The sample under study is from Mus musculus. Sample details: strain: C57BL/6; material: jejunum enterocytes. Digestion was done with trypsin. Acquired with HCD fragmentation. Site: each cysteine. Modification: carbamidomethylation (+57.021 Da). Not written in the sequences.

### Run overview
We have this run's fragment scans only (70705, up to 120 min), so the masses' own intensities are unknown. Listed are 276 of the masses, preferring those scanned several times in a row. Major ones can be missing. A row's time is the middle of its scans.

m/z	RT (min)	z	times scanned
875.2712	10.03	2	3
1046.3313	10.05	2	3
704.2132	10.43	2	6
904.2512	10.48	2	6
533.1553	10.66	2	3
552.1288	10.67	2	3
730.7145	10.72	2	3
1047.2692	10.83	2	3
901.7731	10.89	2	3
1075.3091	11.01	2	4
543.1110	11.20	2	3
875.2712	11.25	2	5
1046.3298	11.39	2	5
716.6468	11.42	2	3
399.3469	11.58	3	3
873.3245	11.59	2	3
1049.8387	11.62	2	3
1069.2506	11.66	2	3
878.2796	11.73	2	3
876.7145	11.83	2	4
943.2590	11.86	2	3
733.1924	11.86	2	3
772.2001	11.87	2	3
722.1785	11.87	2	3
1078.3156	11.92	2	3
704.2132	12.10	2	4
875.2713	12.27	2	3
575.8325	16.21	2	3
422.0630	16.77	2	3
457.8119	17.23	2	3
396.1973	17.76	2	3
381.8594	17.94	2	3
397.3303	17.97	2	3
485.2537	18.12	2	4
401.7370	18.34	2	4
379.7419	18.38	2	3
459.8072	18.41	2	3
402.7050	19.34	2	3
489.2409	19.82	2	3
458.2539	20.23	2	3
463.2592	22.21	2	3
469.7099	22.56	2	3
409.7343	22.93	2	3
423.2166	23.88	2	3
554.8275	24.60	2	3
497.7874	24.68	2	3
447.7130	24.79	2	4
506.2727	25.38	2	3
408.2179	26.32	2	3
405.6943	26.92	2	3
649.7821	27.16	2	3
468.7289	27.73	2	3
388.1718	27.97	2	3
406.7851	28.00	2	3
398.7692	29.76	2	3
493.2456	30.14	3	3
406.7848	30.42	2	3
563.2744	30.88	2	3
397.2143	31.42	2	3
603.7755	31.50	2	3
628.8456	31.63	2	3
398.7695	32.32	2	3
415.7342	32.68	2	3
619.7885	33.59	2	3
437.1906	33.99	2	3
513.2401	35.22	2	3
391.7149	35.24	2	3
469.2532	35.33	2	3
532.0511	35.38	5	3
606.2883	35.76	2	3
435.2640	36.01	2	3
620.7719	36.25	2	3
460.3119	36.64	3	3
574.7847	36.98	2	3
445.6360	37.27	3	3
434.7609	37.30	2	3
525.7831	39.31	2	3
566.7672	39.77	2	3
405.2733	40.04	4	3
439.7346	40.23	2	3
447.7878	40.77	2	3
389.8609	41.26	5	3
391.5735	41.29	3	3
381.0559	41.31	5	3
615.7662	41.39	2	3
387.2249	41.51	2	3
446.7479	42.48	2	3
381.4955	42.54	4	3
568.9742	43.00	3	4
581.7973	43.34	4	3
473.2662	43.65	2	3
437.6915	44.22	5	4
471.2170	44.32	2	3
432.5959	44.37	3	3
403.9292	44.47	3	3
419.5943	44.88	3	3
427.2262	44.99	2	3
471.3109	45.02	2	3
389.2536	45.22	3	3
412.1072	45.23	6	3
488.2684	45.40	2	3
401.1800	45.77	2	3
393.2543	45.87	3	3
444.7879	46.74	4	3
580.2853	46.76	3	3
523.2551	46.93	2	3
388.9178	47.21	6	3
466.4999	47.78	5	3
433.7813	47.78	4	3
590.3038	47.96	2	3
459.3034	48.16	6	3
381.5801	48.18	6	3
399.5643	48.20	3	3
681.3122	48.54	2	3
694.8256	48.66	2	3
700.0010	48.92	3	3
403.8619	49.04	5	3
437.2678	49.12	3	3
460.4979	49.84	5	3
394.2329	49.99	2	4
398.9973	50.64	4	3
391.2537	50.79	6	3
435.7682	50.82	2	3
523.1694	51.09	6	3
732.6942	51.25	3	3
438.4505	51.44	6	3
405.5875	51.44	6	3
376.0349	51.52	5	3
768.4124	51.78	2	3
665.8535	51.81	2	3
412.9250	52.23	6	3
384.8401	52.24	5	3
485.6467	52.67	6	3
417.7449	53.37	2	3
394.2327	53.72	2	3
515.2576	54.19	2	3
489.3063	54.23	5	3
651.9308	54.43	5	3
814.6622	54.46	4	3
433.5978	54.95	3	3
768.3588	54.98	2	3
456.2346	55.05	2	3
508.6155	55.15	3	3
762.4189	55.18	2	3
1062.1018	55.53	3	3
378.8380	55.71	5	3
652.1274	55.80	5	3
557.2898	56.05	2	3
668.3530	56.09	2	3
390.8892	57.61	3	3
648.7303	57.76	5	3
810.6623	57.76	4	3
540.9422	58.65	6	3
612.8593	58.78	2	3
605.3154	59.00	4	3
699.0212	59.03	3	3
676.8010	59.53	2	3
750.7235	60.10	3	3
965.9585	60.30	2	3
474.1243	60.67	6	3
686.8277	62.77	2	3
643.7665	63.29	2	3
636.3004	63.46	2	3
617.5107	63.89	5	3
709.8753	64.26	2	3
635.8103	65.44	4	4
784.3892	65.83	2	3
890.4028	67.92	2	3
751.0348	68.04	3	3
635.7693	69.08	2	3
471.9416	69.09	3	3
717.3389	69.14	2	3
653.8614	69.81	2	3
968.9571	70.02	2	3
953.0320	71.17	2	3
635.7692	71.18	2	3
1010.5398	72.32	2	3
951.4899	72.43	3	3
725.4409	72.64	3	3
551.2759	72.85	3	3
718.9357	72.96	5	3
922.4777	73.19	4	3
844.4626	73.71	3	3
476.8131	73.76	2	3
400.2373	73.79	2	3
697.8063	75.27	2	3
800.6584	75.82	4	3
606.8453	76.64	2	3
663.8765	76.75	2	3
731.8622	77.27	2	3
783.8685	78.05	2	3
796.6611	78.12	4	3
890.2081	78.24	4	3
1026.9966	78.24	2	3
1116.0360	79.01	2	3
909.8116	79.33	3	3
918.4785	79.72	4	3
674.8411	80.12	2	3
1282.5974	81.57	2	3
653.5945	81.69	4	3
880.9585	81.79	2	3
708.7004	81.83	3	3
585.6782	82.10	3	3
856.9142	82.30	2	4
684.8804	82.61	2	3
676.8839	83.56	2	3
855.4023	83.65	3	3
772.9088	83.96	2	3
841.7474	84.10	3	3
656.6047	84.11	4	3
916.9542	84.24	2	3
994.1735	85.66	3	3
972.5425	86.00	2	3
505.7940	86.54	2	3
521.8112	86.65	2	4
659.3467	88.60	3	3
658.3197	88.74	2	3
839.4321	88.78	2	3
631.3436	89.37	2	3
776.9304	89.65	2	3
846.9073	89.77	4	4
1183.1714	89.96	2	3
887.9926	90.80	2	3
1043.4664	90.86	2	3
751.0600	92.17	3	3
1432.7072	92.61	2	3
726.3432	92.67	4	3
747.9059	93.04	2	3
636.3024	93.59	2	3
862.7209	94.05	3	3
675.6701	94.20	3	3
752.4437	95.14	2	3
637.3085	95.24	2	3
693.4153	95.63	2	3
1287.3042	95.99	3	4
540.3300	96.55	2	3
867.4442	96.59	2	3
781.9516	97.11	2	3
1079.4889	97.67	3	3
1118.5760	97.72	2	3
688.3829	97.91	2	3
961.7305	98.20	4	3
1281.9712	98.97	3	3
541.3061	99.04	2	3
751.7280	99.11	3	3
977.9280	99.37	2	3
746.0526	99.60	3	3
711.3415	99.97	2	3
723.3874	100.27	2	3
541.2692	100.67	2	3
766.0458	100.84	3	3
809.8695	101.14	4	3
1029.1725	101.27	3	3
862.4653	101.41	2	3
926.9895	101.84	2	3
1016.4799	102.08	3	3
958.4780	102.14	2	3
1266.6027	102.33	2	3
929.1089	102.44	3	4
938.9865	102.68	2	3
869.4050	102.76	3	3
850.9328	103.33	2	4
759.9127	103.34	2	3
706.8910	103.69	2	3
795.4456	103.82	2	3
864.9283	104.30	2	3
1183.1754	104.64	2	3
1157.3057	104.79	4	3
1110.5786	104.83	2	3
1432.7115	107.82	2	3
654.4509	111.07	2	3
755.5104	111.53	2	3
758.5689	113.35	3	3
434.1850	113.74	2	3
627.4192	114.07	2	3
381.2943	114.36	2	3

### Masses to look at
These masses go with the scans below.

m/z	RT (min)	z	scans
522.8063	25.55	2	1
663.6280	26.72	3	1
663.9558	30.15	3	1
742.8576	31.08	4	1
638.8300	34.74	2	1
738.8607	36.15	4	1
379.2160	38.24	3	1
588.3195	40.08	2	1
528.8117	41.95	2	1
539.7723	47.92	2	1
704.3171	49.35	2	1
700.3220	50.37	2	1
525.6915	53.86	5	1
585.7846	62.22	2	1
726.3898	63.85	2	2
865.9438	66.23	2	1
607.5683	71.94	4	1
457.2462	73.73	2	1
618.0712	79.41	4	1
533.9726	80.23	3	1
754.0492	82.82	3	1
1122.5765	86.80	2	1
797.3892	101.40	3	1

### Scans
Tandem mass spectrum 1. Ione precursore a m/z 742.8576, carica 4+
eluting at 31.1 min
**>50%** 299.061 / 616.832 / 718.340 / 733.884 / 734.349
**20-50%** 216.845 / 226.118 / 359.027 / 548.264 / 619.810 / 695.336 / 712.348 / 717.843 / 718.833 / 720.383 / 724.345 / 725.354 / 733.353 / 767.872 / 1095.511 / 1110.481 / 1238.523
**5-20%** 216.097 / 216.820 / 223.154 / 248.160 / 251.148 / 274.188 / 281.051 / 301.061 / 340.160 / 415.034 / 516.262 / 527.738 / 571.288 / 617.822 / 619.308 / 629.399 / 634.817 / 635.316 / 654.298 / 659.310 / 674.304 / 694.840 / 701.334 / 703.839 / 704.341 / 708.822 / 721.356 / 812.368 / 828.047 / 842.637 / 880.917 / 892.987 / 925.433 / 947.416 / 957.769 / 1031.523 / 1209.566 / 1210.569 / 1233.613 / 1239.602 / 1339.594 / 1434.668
Annotation:
m/z 1095.51: y9
m/z 548.26: y9²⁺
m/z 1209.57: y10
m/z 1434.67: y12
m/z 717.84: y12²⁺
m/z 703.84: b14²⁺
m/z 767.87: b15²⁺
m/z 1031.52: y9-CH4SO
m/z 516.26: y9-CH4SO²⁺
m/z 734.35: b7-NH3
m/z 659.31: b13-H2O²⁺
m/z 694.84: b14-H2O²⁺
m/z 695.34: b14-NH3²⁺
m/z 340.16: internal PQN
m/z 704.34: b14²⁺ M+1
m/z 1210.57: y10 M+1
Ranked matches: {"VPGNFHVSTHSATAQPQNPDM[+15.9949]THTIHK": "60%", "something else": "40%"}
Looks chimeric with: SRTEAESWYQTK (2+, m/z 743.35): y2 248.16, b6 674.30, b8 947.42, b9 1110.48, b11 1339.59

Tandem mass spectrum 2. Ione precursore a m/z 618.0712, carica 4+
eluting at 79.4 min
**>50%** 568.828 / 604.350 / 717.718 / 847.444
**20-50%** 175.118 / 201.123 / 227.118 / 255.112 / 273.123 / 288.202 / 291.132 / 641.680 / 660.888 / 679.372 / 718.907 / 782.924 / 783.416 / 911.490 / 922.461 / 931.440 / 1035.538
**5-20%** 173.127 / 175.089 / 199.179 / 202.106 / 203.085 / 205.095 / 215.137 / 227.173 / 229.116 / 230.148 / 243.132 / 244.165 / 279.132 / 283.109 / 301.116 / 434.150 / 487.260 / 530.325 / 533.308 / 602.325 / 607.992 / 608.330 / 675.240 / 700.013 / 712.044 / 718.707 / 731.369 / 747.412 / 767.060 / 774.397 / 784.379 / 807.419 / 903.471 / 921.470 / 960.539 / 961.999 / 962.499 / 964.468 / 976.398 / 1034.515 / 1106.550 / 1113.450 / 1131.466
Annotation:
m/z 175.12: y1
m/z 288.20: y2
m/z 530.33: y4
m/z 533.31: y8²⁺
m/z 568.83: y9²⁺
m/z 604.35: y10²⁺
m/z 660.89: y11²⁺
m/z 782.92: y13²⁺
m/z 847.44: y14²⁺
m/z 911.49: y15²⁺
m/z 607.99: y15³⁺
m/z 641.68: y16³⁺
m/z 679.37: y17³⁺
m/z 717.72: y18³⁺
m/z 434.15: b3
m/z 301.12: b2-H2O
m/z 1131.47: b9-H2O
m/z 291.13: a2
m/z 201.12: internal DL-CO
m/z 215.14: internal LT
m/z 229.12: internal DL
m/z 230.15: internal TK
m/z 243.13: internal EI
m/z 608.33: y15³⁺ M+1
Ranked matches: {"[+42.0106]-EFDLTKEEDLAALRHEIELR": "65%", "something else": "35%"}

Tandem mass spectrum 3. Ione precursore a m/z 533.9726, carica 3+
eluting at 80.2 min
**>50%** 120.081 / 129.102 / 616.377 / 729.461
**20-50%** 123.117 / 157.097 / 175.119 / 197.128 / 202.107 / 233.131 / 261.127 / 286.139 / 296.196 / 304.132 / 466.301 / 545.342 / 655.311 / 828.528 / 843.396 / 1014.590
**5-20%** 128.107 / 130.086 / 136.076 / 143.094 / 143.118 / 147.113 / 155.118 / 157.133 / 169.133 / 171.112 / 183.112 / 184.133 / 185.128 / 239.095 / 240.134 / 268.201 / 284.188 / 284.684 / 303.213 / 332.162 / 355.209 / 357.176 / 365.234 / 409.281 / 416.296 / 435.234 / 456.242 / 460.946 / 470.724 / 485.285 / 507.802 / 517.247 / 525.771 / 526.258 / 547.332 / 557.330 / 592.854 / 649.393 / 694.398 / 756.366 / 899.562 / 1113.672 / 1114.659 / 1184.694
Annotation: none
Ranked matches: unassigned

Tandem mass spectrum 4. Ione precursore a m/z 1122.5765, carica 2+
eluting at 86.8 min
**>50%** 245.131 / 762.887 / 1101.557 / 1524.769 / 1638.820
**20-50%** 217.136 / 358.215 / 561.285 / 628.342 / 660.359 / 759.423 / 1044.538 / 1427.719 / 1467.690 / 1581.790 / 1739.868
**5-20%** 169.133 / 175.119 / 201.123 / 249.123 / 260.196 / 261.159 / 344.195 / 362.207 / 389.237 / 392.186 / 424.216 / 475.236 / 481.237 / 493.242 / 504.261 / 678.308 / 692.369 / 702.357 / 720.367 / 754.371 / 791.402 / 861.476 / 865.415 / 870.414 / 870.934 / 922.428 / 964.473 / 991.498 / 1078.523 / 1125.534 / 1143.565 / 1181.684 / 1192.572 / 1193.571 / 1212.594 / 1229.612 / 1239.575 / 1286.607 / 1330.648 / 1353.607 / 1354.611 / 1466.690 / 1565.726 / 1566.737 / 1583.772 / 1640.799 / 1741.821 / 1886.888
Annotation:
m/z 260.20: y2
m/z 389.24: y3
m/z 504.26: y4
m/z 561.29: y5
m/z 660.36: y6
m/z 759.42: y7
m/z 1044.54: y10
m/z 1101.56: y11
m/z 1229.61: y12
m/z 1330.65: y13
m/z 1427.72: y14
m/z 1524.77: y15
m/z 762.89: y15²⁺
m/z 1581.79: y16
m/z 791.40: y16²⁺
m/z 1638.82: y17
m/z 1739.87: y18
m/z 245.13: b2
m/z 358.22: b3
m/z 720.37: b7
m/z 1212.59: y12-NH3
m/z 754.37: y15-NH3²⁺
m/z 991.50: y20-H2O²⁺
m/z 702.36: b7-H2O
m/z 1467.69: b15-H2O
m/z 217.14: a2
m/z 249.12: internal FT
m/z 261.16: internal LF
m/z 344.20: internal LFT-H2O
m/z 362.21: internal LFT
m/z 424.22: internal PPTQ
m/z 481.24: internal PPTQG
Ranked matches: {"IMLFTGGPPTQGPGMVVGDELK": "99%"}

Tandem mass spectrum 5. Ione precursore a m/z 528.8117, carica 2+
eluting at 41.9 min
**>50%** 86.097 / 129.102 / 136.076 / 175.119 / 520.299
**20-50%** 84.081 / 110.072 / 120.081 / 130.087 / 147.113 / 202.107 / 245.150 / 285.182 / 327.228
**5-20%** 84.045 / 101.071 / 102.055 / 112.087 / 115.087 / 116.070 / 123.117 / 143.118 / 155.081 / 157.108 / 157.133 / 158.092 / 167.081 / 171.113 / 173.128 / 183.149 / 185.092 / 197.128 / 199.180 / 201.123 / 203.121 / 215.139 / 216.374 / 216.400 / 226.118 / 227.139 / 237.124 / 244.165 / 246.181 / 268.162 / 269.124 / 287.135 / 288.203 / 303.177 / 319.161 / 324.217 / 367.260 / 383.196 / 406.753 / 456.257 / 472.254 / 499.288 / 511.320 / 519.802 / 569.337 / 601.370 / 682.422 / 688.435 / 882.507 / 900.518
Annotation:
m/z 175.12: y1
m/z 601.37: y5
m/z 900.52: y8
m/z 456.26: b4
m/z 569.34: b5
m/z 682.42: b6
m/z 882.51: b8
m/z 157.11: y1-H2O
m/z 158.09: y1-NH3
m/z 287.14: y2-NH3
m/z 519.80: precursor-H2O²⁺
m/z 520.30: precursor-NH3²⁺
m/z 84.05: immonium E-H2O
m/z 86.10: immonium L/I
m/z 102.06: immonium E
m/z 112.09: immonium R-NH3
Ranked matches: {"RGLEILAER": "99%"}

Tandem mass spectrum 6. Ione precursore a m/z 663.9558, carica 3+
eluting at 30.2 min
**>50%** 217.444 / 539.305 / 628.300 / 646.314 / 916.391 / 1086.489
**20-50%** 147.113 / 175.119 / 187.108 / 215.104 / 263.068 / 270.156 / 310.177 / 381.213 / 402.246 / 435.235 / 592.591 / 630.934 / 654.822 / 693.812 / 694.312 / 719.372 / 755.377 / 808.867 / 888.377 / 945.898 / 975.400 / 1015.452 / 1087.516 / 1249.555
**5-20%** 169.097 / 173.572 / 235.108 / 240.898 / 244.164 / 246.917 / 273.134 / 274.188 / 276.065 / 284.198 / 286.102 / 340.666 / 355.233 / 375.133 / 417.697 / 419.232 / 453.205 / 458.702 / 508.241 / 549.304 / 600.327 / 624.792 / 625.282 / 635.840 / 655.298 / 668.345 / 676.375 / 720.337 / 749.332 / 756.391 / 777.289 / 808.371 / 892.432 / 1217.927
Annotation: none
Ranked matches: unidentified

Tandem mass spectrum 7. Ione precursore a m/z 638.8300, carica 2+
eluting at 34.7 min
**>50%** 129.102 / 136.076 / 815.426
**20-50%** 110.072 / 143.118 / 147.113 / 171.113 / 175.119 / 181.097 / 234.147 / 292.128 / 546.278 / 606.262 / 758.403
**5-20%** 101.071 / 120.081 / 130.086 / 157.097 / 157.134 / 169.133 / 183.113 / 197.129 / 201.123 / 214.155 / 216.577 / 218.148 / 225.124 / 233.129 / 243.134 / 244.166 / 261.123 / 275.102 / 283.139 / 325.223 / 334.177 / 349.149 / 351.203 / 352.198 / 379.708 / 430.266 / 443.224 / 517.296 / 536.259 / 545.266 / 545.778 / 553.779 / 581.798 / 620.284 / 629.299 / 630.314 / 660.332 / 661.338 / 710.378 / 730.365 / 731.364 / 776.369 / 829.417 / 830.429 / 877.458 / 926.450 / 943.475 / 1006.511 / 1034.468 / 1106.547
Annotation:
m/z 234.15: y2
m/z 430.27: y4
m/z 517.30: y5
m/z 758.40: y8
m/z 379.71: y8²⁺
m/z 815.43: y9
m/z 943.48: y10
m/z 1106.55: y11
m/z 553.78: y11²⁺
m/z 171.11: b2
m/z 334.18: b3
m/z 545.27: y11-NH3²⁺
m/z 926.45: b10-H2O
m/z 143.12: a2
m/z 630.31: precursor-NH3²⁺
m/z 169.13: internal PV-CO
m/z 197.13: internal PV
m/z 283.14: internal QGP
m/z 292.13: internal YQ
m/z 325.22: internal PVK
m/z 349.15: internal YQG
m/z 101.07: immonium Q
m/z 136.08: immonium Y
Ranked matches: {"AVYQGPGSSPVKS": "99%"}

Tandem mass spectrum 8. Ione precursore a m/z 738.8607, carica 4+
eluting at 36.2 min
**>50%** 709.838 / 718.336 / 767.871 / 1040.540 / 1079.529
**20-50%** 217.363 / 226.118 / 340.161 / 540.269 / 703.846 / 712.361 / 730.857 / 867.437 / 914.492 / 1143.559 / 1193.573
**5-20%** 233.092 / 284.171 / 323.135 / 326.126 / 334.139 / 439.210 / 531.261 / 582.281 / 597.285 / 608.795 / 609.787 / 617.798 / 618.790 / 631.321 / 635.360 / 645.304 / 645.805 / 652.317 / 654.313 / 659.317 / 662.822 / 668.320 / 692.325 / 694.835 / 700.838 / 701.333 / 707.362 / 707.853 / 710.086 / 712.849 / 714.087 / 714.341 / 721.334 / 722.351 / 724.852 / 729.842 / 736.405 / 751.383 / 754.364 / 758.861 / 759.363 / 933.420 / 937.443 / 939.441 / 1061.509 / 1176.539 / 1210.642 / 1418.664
Annotation:
m/z 284.17: y2
m/z 635.36: y5
m/z 736.41: y6
m/z 867.44: y7
m/z 1079.53: y9
m/z 540.27: y9²⁺
m/z 1193.57: y10
m/z 597.29: y10²⁺
m/z 1418.66: y12
m/z 709.84: y12²⁺
m/z 714.09: y26⁴⁺
m/z 652.32: b6
m/z 751.38: b7
m/z 582.28: b11²⁺
m/z 617.80: b12²⁺
m/z 668.32: b13²⁺
m/z 703.85: b14²⁺
m/z 767.87: b15²⁺
m/z 937.44: b18²⁺
m/z 1061.51: y9-H2O
m/z 531.26: y9-H2O²⁺
m/z 1176.54: y10-NH3
m/z 700.84: y12-H2O²⁺
m/z 701.33: y12-NH3²⁺
m/z 608.80: b12-H2O²⁺
m/z 659.32: b13-H2O²⁺
m/z 694.84: b14-H2O²⁺
m/z 758.86: b15-H2O²⁺
m/z 759.36: b15-NH3²⁺
m/z 226.12: internal QP
m/z 340.16: internal PQN
m/z 714.34: y26⁴⁺ M+1
Ranked matches: {"VPGNFHVSTHSATAQPQNPDMTHTIHK": "99%"}

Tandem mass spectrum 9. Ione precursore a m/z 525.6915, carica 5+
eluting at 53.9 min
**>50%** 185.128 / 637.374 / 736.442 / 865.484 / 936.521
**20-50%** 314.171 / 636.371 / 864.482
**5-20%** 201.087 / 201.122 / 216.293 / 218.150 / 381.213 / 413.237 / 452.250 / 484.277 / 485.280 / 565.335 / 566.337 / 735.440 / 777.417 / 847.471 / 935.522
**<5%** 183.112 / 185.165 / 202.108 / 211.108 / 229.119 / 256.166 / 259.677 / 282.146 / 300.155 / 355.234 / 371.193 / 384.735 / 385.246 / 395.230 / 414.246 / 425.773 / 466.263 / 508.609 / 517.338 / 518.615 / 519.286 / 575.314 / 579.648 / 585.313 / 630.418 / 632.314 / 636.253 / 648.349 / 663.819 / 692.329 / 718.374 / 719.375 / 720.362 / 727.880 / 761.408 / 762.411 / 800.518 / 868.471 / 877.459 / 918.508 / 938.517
Annotation: none
Ranked matches: no confident match
Some peaks fit a peptide that may have been co-isolated: LAEVALAYAK (2+, m/z 524.81): b2 185.13, y2 218.15, b3 314.17, y3 381.21, b4 413.24, y4 452.25, b5 484.28, y5 565.34, y6 636.37, y7 735.44, y8 864.48, y9 935.52

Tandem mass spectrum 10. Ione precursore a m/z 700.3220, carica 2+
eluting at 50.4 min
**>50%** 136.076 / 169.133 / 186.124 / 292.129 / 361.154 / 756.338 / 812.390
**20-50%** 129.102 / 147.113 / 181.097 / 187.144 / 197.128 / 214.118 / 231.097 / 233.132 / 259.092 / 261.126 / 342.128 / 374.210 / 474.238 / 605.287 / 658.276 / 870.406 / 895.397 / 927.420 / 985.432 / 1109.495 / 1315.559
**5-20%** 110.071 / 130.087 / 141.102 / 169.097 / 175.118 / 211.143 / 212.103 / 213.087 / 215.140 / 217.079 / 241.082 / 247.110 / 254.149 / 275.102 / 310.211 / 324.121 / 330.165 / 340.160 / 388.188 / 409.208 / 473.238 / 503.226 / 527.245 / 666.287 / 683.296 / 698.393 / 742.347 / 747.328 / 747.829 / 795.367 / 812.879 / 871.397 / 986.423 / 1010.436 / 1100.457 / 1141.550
Annotation:
m/z 147.11: y1
m/z 473.24: y3
m/z 812.39: y6
m/z 1141.55: y9
m/z 259.09: b2
m/z 129.10: y1-H2O
m/z 130.09: y1-NH3
m/z 795.37: y6-NH3
m/z 241.08: b2-H2O
m/z 342.13: b3-H2O
m/z 231.10: a2
m/z 330.17: internal TLD
m/z 340.16: internal PNQ
m/z 503.23: internal PNQY
m/z 666.29: internal PNQYY
m/z 136.08: immonium Y
Ranked matches: {"EETLDPNQYYK": "80%", "something else": "20%"}

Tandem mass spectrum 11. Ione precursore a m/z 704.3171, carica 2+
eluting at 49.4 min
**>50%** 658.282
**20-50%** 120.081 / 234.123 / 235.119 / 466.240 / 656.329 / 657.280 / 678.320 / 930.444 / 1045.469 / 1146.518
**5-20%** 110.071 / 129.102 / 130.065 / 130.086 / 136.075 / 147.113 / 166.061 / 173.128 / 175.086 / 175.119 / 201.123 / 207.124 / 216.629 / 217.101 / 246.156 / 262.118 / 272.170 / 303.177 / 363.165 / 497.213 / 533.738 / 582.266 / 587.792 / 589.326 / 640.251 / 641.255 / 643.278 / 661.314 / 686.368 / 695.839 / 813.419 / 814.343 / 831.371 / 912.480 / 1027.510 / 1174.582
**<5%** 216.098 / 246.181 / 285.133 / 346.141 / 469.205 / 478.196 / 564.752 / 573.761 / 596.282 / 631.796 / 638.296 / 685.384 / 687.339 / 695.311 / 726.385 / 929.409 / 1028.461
Annotation:
m/z 175.12: y1
m/z 246.16: y2
m/z 303.18: y3
m/z 466.24: y4
m/z 678.32: y6
m/z 831.37: y7
m/z 930.44: y8
m/z 1045.47: y9
m/z 1146.52: y10
m/z 573.76: y10²⁺
m/z 262.12: b2
m/z 363.17: b3
m/z 478.20: b4
m/z 814.34: y7-NH3
m/z 564.75: y10-H2O²⁺
m/z 638.30: y11-H2O²⁺
m/z 346.14: b3-NH3
m/z 234.12: a2
m/z 695.31: precursor-H2O²⁺
m/z 469.21: internal TDVH[+15.9949]
m/z 110.07: immonium H
m/z 120.08: immonium F
m/z 136.08: immonium Y
Ranked matches: {"NFTDVH[+15.9949]PDYGAR": "75%", "something else": "25%"}

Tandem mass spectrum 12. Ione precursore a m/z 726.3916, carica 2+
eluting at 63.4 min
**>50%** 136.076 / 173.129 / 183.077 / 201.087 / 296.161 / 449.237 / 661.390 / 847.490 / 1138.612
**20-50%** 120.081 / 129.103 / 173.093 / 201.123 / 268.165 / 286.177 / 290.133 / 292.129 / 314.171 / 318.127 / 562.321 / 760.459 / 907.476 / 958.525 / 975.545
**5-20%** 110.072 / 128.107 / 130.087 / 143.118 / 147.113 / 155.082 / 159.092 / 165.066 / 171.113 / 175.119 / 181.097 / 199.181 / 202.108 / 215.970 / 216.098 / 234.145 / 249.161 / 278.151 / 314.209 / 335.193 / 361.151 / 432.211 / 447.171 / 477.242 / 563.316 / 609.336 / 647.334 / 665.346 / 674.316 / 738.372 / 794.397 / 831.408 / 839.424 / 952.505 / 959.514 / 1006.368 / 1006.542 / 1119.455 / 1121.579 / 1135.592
Annotation:
m/z 147.11: y1
m/z 234.15: y2
m/z 335.19: y3
m/z 449.24: y4
m/z 562.32: y5
m/z 661.39: y6
m/z 760.46: y7
m/z 847.49: y8
m/z 975.55: y9
m/z 1138.61: y10
m/z 201.09: b2
m/z 314.17: b3
m/z 129.10: y1-H2O
m/z 130.09: y1-NH3
m/z 432.21: y4-NH3
m/z 958.53: y9-NH3
m/z 1121.58: y10-NH3
m/z 183.08: b2-H2O
m/z 296.16: b3-H2O
m/z 674.32: b6-H2O
m/z 173.09: a2
m/z 286.18: a3
m/z 173.13: internal SI-CO
m/z 201.12: internal SI
m/z 216.10: internal QS
m/z 292.13: internal YQ
m/z 136.08: immonium Y
Ranked matches: {"[+42.0106]-ASIYQSVVINTSK": "85%", "something else": "15%"}

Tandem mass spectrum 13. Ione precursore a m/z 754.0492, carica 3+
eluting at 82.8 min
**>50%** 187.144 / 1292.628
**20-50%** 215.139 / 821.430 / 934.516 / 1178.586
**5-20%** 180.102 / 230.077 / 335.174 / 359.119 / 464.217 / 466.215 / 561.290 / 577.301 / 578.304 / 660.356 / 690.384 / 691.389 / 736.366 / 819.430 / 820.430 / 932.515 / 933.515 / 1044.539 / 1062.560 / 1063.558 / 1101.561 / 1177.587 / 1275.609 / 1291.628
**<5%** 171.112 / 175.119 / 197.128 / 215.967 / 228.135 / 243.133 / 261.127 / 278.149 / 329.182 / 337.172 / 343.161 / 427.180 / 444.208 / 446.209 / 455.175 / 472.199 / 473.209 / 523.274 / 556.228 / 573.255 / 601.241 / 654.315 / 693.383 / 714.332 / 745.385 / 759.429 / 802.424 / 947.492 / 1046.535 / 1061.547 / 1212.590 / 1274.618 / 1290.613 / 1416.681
Compared with scan 4, this peptide measures about 15.99 Da heavier. Recurring here: scan 4's y5, y6, y7, y10 and y11. Moved by the same mass: that scan's b7 to 736.37.
Annotation:
m/z 561.29: y5
m/z 660.36: y6
m/z 759.43: y7
m/z 947.49: y9
m/z 1044.54: y10
m/z 1101.56: y11
m/z 261.13: b2
m/z 736.37: b7
m/z 1212.59: y12-NH3
m/z 197.13: b2-CH4SO
Ranked matches: {"IM[+15.9949]LFTGGPPTQGPGMVVGDELK": "90%"}
Looks chimeric with: TLNDELEIIEGMK (2+, m/z 752.88): b2 215.14, b3 329.18, y3 335.17, b4 444.21, y4 464.22, b5 573.26, y5 577.30, y6 690.38, y7 819.43, y8 932.52

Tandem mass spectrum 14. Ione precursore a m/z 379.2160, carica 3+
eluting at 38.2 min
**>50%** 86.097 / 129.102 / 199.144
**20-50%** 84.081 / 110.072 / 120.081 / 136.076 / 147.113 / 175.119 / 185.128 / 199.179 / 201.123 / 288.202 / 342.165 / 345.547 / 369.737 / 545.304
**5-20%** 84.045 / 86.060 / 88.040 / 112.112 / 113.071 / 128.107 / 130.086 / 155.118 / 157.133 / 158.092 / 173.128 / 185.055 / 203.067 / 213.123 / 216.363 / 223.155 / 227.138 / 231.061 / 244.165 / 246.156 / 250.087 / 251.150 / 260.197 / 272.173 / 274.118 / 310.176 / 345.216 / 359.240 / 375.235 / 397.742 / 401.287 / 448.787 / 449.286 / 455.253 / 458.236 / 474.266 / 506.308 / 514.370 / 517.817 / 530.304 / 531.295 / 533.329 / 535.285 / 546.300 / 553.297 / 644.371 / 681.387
Annotation:
m/z 147.11: y1
m/z 310.18: y2
m/z 553.30: y4
m/z 681.39: y5
m/z 397.74: y6²⁺
m/z 227.14: b2
m/z 342.17: b3
m/z 455.25: b4
m/z 129.10: y1-H2O
m/z 130.09: y1-NH3
m/z 535.29: y4-H2O
m/z 86.06: a1
m/z 199.14: a2
m/z 84.08: immonium K-NH3
m/z 86.10: immonium L/I
m/z 88.04: immonium D
m/z 136.08: immonium Y
Ranked matches: {"[+26.0157]-SIDLKDKYK": "85%", "something else": "15%"}

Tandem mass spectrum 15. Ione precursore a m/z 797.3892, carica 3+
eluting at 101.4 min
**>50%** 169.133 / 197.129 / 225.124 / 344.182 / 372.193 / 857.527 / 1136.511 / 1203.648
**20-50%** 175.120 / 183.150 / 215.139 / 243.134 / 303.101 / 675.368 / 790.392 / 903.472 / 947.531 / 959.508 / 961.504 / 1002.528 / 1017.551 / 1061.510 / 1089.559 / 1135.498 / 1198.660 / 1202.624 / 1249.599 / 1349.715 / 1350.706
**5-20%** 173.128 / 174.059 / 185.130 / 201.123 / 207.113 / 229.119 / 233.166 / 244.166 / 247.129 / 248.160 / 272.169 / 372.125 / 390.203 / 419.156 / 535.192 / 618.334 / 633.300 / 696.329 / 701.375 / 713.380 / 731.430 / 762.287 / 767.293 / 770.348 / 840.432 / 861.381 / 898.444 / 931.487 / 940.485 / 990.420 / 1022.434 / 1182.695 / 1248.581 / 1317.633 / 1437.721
Annotation:
m/z 175.12: y1
m/z 272.17: y2
m/z 857.53: y7
m/z 1017.55: y8
m/z 1203.65: y9
m/z 762.29: b6
m/z 861.38: b7
m/z 990.42: b8
Ranked matches: {"M[+15.9949]DEQELVEPVWCPYLLVPR via the M+1 peak": "70%", "something else": "30%"}

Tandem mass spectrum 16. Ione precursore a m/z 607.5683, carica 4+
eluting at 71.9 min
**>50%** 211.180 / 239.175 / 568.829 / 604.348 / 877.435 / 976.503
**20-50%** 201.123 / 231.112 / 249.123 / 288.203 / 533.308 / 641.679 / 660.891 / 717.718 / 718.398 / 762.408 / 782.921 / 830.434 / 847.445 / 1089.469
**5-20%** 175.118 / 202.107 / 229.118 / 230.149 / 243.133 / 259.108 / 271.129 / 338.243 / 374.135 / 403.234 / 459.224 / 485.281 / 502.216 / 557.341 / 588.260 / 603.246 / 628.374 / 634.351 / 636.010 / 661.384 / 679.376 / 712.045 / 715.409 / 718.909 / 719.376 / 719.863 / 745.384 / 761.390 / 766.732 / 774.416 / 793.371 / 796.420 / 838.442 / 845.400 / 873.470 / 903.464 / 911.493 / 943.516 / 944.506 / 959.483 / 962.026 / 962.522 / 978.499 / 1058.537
Annotation:
m/z 175.12: y1
m/z 288.20: y2
m/z 796.42: y6
m/z 533.31: y8²⁺
m/z 568.83: y9²⁺
m/z 604.35: y10²⁺
m/z 403.23: y10³⁺
m/z 660.89: y11²⁺
m/z 718.40: y12²⁺
m/z 782.92: y13²⁺
m/z 847.45: y14²⁺
m/z 911.49: y15²⁺
m/z 962.03: y16²⁺
m/z 641.68: y16³⁺
m/z 679.38: y17³⁺
m/z 717.72: y18³⁺
m/z 766.73: y19³⁺
m/z 774.42: y13-NH3²⁺
m/z 838.44: y14-H2O²⁺
m/z 259.11: b2-H2O
m/z 374.14: b3-H2O
m/z 588.26: b5-H2O
m/z 845.40: b7-H2O
m/z 1089.47: b9-H2O
m/z 249.12: a2
m/z 201.12: internal DL-CO
m/z 229.12: internal DL
m/z 230.15: internal TK
m/z 243.13: internal EI
m/z 502.22: internal KEED
m/z 962.52: y16²⁺ M+1
Ranked matches: {"EFDLTKEEDLAALRHEIELR": "99%"}

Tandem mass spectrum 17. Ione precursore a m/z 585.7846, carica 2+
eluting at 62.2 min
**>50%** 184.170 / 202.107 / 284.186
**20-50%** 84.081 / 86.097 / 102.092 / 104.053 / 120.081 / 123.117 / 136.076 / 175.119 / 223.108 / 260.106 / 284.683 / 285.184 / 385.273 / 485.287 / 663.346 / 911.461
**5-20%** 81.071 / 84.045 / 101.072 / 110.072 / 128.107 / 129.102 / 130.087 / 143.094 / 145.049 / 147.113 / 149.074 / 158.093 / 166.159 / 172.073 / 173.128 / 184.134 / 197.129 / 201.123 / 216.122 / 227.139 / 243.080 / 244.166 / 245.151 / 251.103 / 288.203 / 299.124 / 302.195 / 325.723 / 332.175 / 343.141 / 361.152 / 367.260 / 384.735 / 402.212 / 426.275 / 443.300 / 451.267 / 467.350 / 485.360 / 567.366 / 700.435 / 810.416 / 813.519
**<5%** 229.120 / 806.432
Annotation:
m/z 175.12: y1
m/z 451.27: y3
m/z 663.35: y5
m/z 332.18: y5²⁺
m/z 810.42: y6
m/z 911.46: y7
m/z 260.11: b2
m/z 361.15: b3
m/z 158.09: y1-NH3
m/z 243.08: b2-NH3
m/z 343.14: b3-H2O
m/z 84.05: immonium Q-NH3
m/z 86.10: immonium L/I
m/z 101.07: immonium Q
m/z 104.05: immonium M
m/z 120.08: immonium F
m/z 136.08: immonium Y
Ranked matches: {"MQTFPDLYR": "99%"}

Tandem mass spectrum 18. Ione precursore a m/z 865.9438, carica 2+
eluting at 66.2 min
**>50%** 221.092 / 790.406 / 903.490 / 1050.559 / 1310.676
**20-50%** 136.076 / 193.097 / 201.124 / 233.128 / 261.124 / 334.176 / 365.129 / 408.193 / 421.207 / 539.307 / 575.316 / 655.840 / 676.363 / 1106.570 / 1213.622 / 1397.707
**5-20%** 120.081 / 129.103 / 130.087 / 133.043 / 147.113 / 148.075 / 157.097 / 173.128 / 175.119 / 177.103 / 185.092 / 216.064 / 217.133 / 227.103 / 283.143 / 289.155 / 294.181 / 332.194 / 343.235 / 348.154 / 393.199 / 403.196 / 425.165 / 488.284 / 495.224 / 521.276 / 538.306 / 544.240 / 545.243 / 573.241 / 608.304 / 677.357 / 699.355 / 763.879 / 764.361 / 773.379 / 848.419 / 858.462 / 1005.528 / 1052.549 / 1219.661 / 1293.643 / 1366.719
Annotation:
m/z 147.11: y1
m/z 332.19: y3
m/z 488.28: y4
m/z 575.32: y5
m/z 676.36: y6
m/z 790.41: y7
m/z 903.49: y8
m/z 1050.56: y9
m/z 1213.62: y10
m/z 1310.68: y11
m/z 655.84: y11²⁺
m/z 1397.71: y12
m/z 699.36: y12²⁺
m/z 221.09: b2
m/z 334.18: b3
m/z 421.21: b4
m/z 129.10: y1-H2O
m/z 130.09: y1-NH3
m/z 773.38: y7-NH3
m/z 1293.64: y11-NH3
m/z 403.20: b4-H2O
m/z 193.10: a2
m/z 157.10: internal SP-CO
m/z 173.13: internal IS-CO
m/z 185.09: internal SP
m/z 201.12: internal IS
m/z 233.13: internal PY-CO
m/z 261.12: internal PY
m/z 348.15: internal SPY
m/z 408.19: internal PYF
m/z 495.22: internal SPYF
m/z 521.28: internal PYFI
m/z 120.08: immonium F
m/z 136.08: immonium Y
Ranked matches: {"GYISPYFINTSK[+27.9949]GQK": "85%", "something else": "15%"}

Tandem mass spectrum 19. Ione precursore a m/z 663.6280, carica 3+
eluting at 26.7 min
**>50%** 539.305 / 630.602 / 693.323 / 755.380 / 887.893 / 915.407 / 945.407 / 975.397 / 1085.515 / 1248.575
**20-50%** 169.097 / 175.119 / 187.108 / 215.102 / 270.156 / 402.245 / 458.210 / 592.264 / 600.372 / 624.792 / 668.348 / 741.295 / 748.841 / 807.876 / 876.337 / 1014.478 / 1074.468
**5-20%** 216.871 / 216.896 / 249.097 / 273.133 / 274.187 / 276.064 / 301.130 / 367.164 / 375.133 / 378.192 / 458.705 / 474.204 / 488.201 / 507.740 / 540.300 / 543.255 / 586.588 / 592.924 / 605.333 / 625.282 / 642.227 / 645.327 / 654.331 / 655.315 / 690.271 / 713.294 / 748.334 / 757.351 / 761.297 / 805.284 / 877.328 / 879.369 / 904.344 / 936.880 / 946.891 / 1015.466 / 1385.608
Annotation:
m/z 175.12: y1
m/z 274.19: y2
m/z 402.25: y3
m/z 539.31: y4
m/z 270.16: y4²⁺
m/z 668.35: y5
m/z 755.38: y6
m/z 378.19: y6²⁺
m/z 915.41: y7
m/z 458.21: y7²⁺
m/z 1014.48: y8
m/z 507.74: y8²⁺
m/z 1085.52: y9
m/z 543.26: y9²⁺
m/z 1248.58: y10
m/z 624.79: y10²⁺
m/z 693.32: y11²⁺
m/z 757.35: y12²⁺
m/z 807.88: y13²⁺
m/z 887.89: y14²⁺
m/z 592.26: y14³⁺
m/z 945.41: y15²⁺
m/z 630.60: y15³⁺
m/z 215.10: b2
m/z 375.13: b3
m/z 741.30: b6
m/z 975.40: b8
m/z 488.20: b8²⁺
m/z 1074.47: b9
m/z 748.84: y12-NH3²⁺
m/z 879.37: y14-NH3²⁺
m/z 187.11: a2
m/z 273.13: internal HY-CO
m/z 276.06: internal DC
m/z 301.13: internal HY
Ranked matches: {"VDCTQHYAVCSEHQVR": "99%"}

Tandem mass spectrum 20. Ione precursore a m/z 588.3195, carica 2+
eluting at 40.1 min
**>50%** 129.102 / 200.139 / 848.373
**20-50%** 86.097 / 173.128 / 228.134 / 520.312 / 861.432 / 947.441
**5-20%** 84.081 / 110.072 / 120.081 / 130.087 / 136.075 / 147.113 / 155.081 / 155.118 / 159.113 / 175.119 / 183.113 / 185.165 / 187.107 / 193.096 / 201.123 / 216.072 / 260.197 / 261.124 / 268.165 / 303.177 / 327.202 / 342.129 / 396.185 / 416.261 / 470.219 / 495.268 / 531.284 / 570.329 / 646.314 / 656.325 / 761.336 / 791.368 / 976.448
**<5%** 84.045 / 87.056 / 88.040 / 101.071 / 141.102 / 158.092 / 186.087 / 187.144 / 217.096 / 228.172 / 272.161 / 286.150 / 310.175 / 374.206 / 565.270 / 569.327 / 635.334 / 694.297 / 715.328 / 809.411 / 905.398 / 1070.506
Annotation:
m/z 147.11: y1
m/z 260.20: y2
m/z 520.31: y4
m/z 635.33: y5
m/z 861.43: y7
m/z 495.27: y8²⁺
m/z 187.11: b2
m/z 656.33: b6
m/z 129.10: y1-H2O
m/z 130.09: y1-NH3
m/z 159.11: a2
m/z 342.13: internal PED
m/z 374.21: internal PYL
m/z 715.33: internal PEDPYL
m/z 84.05: immonium E-H2O
m/z 84.08: immonium K-NH3
m/z 86.10: immonium L/I
m/z 88.04: immonium D
m/z 136.08: immonium Y
Ranked matches: {"SVKPEDPYLK": "99%"}

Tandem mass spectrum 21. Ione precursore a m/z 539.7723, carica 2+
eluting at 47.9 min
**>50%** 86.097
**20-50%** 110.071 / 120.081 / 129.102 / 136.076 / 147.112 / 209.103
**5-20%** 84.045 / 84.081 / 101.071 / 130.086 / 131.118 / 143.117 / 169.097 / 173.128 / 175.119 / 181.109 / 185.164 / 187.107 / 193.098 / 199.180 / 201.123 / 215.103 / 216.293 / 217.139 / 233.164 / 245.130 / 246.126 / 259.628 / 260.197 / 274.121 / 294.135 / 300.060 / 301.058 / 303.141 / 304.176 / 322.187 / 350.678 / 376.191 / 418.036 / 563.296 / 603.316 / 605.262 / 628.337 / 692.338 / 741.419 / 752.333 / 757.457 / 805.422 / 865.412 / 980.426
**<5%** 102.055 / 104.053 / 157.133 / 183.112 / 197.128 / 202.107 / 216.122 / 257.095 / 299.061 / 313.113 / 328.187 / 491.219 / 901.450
Annotation:
m/z 175.12: y1
m/z 563.30: y4
m/z 692.34: y5
m/z 805.42: y6
m/z 274.12: b2
m/z 628.34: y5-CH4SO
m/z 741.42: y6-CH4SO
m/z 901.45: y7-CH4SO
m/z 246.13: a2
m/z 84.05: immonium E-H2O
m/z 86.10: immonium L/I
m/z 101.07: immonium Q
m/z 102.06: immonium E
m/z 104.05: immonium M
Ranked matches: {"ICLEIM[+15.9949]QR": "99%"}
Looks chimeric with: VDLFNDSNR (2+, m/z 540.26): b2 215.10, b3 328.19, y3 376.19, y4 491.22, y5 605.26, y6 752.33, y7 865.41

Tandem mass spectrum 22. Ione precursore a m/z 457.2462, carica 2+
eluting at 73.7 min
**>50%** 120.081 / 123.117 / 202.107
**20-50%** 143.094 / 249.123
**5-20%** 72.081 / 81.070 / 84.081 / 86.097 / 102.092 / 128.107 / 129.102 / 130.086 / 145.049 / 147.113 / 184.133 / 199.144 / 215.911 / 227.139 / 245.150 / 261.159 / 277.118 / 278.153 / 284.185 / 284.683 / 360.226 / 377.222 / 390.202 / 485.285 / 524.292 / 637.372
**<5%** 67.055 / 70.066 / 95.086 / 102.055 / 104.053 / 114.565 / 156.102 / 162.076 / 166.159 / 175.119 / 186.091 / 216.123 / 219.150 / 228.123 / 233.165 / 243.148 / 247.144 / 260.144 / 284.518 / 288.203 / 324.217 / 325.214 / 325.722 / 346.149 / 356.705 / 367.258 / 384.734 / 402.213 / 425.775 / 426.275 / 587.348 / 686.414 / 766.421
Annotation:
m/z 147.11: y1
m/z 278.15: y2
m/z 377.22: y3
m/z 524.29: y4
m/z 637.37: y5
m/z 766.42: y6
m/z 277.12: b2
m/z 390.20: b3
m/z 129.10: y1-H2O
m/z 130.09: y1-NH3
m/z 260.14: y2-H2O
m/z 249.12: a2
m/z 360.23: internal LFV
m/z 72.08: immonium V
m/z 84.08: immonium K-NH3
m/z 86.10: immonium L/I
m/z 102.06: immonium E
m/z 104.05: immonium M
m/z 120.08: immonium F
Ranked matches: {"FELFVMK": "99%"}

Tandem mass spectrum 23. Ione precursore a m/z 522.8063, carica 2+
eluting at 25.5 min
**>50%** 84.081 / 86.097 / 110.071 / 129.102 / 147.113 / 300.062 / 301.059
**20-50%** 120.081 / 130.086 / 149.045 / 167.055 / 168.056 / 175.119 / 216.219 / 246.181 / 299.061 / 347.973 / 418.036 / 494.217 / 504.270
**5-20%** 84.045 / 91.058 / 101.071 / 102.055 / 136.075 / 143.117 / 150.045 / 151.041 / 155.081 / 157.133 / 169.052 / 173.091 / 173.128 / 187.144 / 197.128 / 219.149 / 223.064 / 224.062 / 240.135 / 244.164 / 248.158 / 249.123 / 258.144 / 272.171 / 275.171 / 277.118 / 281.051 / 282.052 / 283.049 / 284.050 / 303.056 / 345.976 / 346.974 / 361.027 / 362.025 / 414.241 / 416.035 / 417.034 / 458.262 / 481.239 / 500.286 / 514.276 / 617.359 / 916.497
Annotation:
m/z 147.11: y1
m/z 275.17: y2
m/z 617.36: y6
m/z 916.50: y9
m/z 129.10: y1-H2O
m/z 130.09: y1-NH3
m/z 258.14: y2-NH3
m/z 458.26: y4-NH3
m/z 84.05: immonium Q-NH3
m/z 84.08: immonium K-NH3
m/z 86.10: immonium L/I
m/z 101.07: immonium Q
Ranked matches: {"KDAIAASIQK": "90%"}

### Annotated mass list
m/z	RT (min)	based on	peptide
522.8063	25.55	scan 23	KDAIAASIQK
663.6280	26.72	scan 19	VDCTQHYAVCSEHQVR
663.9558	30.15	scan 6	unknown
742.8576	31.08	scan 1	VPGNFHVSTHSATAQPQNPDM[+15.9949]THTIHK (uncertain)
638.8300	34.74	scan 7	AVYQGPGSSPVKS
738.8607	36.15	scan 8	VPGNFHVSTHSATAQPQNPDMTHTIHK
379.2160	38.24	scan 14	[+26.0157]-SIDLKDKYK
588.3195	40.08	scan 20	SVKPEDPYLK
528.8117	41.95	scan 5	RGLEILAER
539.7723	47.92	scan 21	ICLEIM[+15.9949]QR
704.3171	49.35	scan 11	NFTDVH[+15.9949]PDYGAR (uncertain)
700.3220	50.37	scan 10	EETLDPNQYYK (uncertain)
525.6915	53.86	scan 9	unknown
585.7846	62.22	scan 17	MQTFPDLYR
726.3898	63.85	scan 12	[+42.0106]-ASIYQSVVINTSK
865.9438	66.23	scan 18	GYISPYFINTSK[+27.9949]GQK
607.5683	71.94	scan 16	EFDLTKEEDLAALRHEIELR
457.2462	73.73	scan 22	FELFVMK
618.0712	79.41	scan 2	[+42.0106]-EFDLTKEEDLAALRHEIELR (uncertain)
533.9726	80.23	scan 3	unknown
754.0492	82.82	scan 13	IM[+15.9949]LFTGGPPTQGPGMVVGDELK
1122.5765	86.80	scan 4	IMLFTGGPPTQGPGMVVGDELK
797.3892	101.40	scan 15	M[+15.9949]DEQELVEPVWCPYLLVPR via the M+1 peak (uncertain)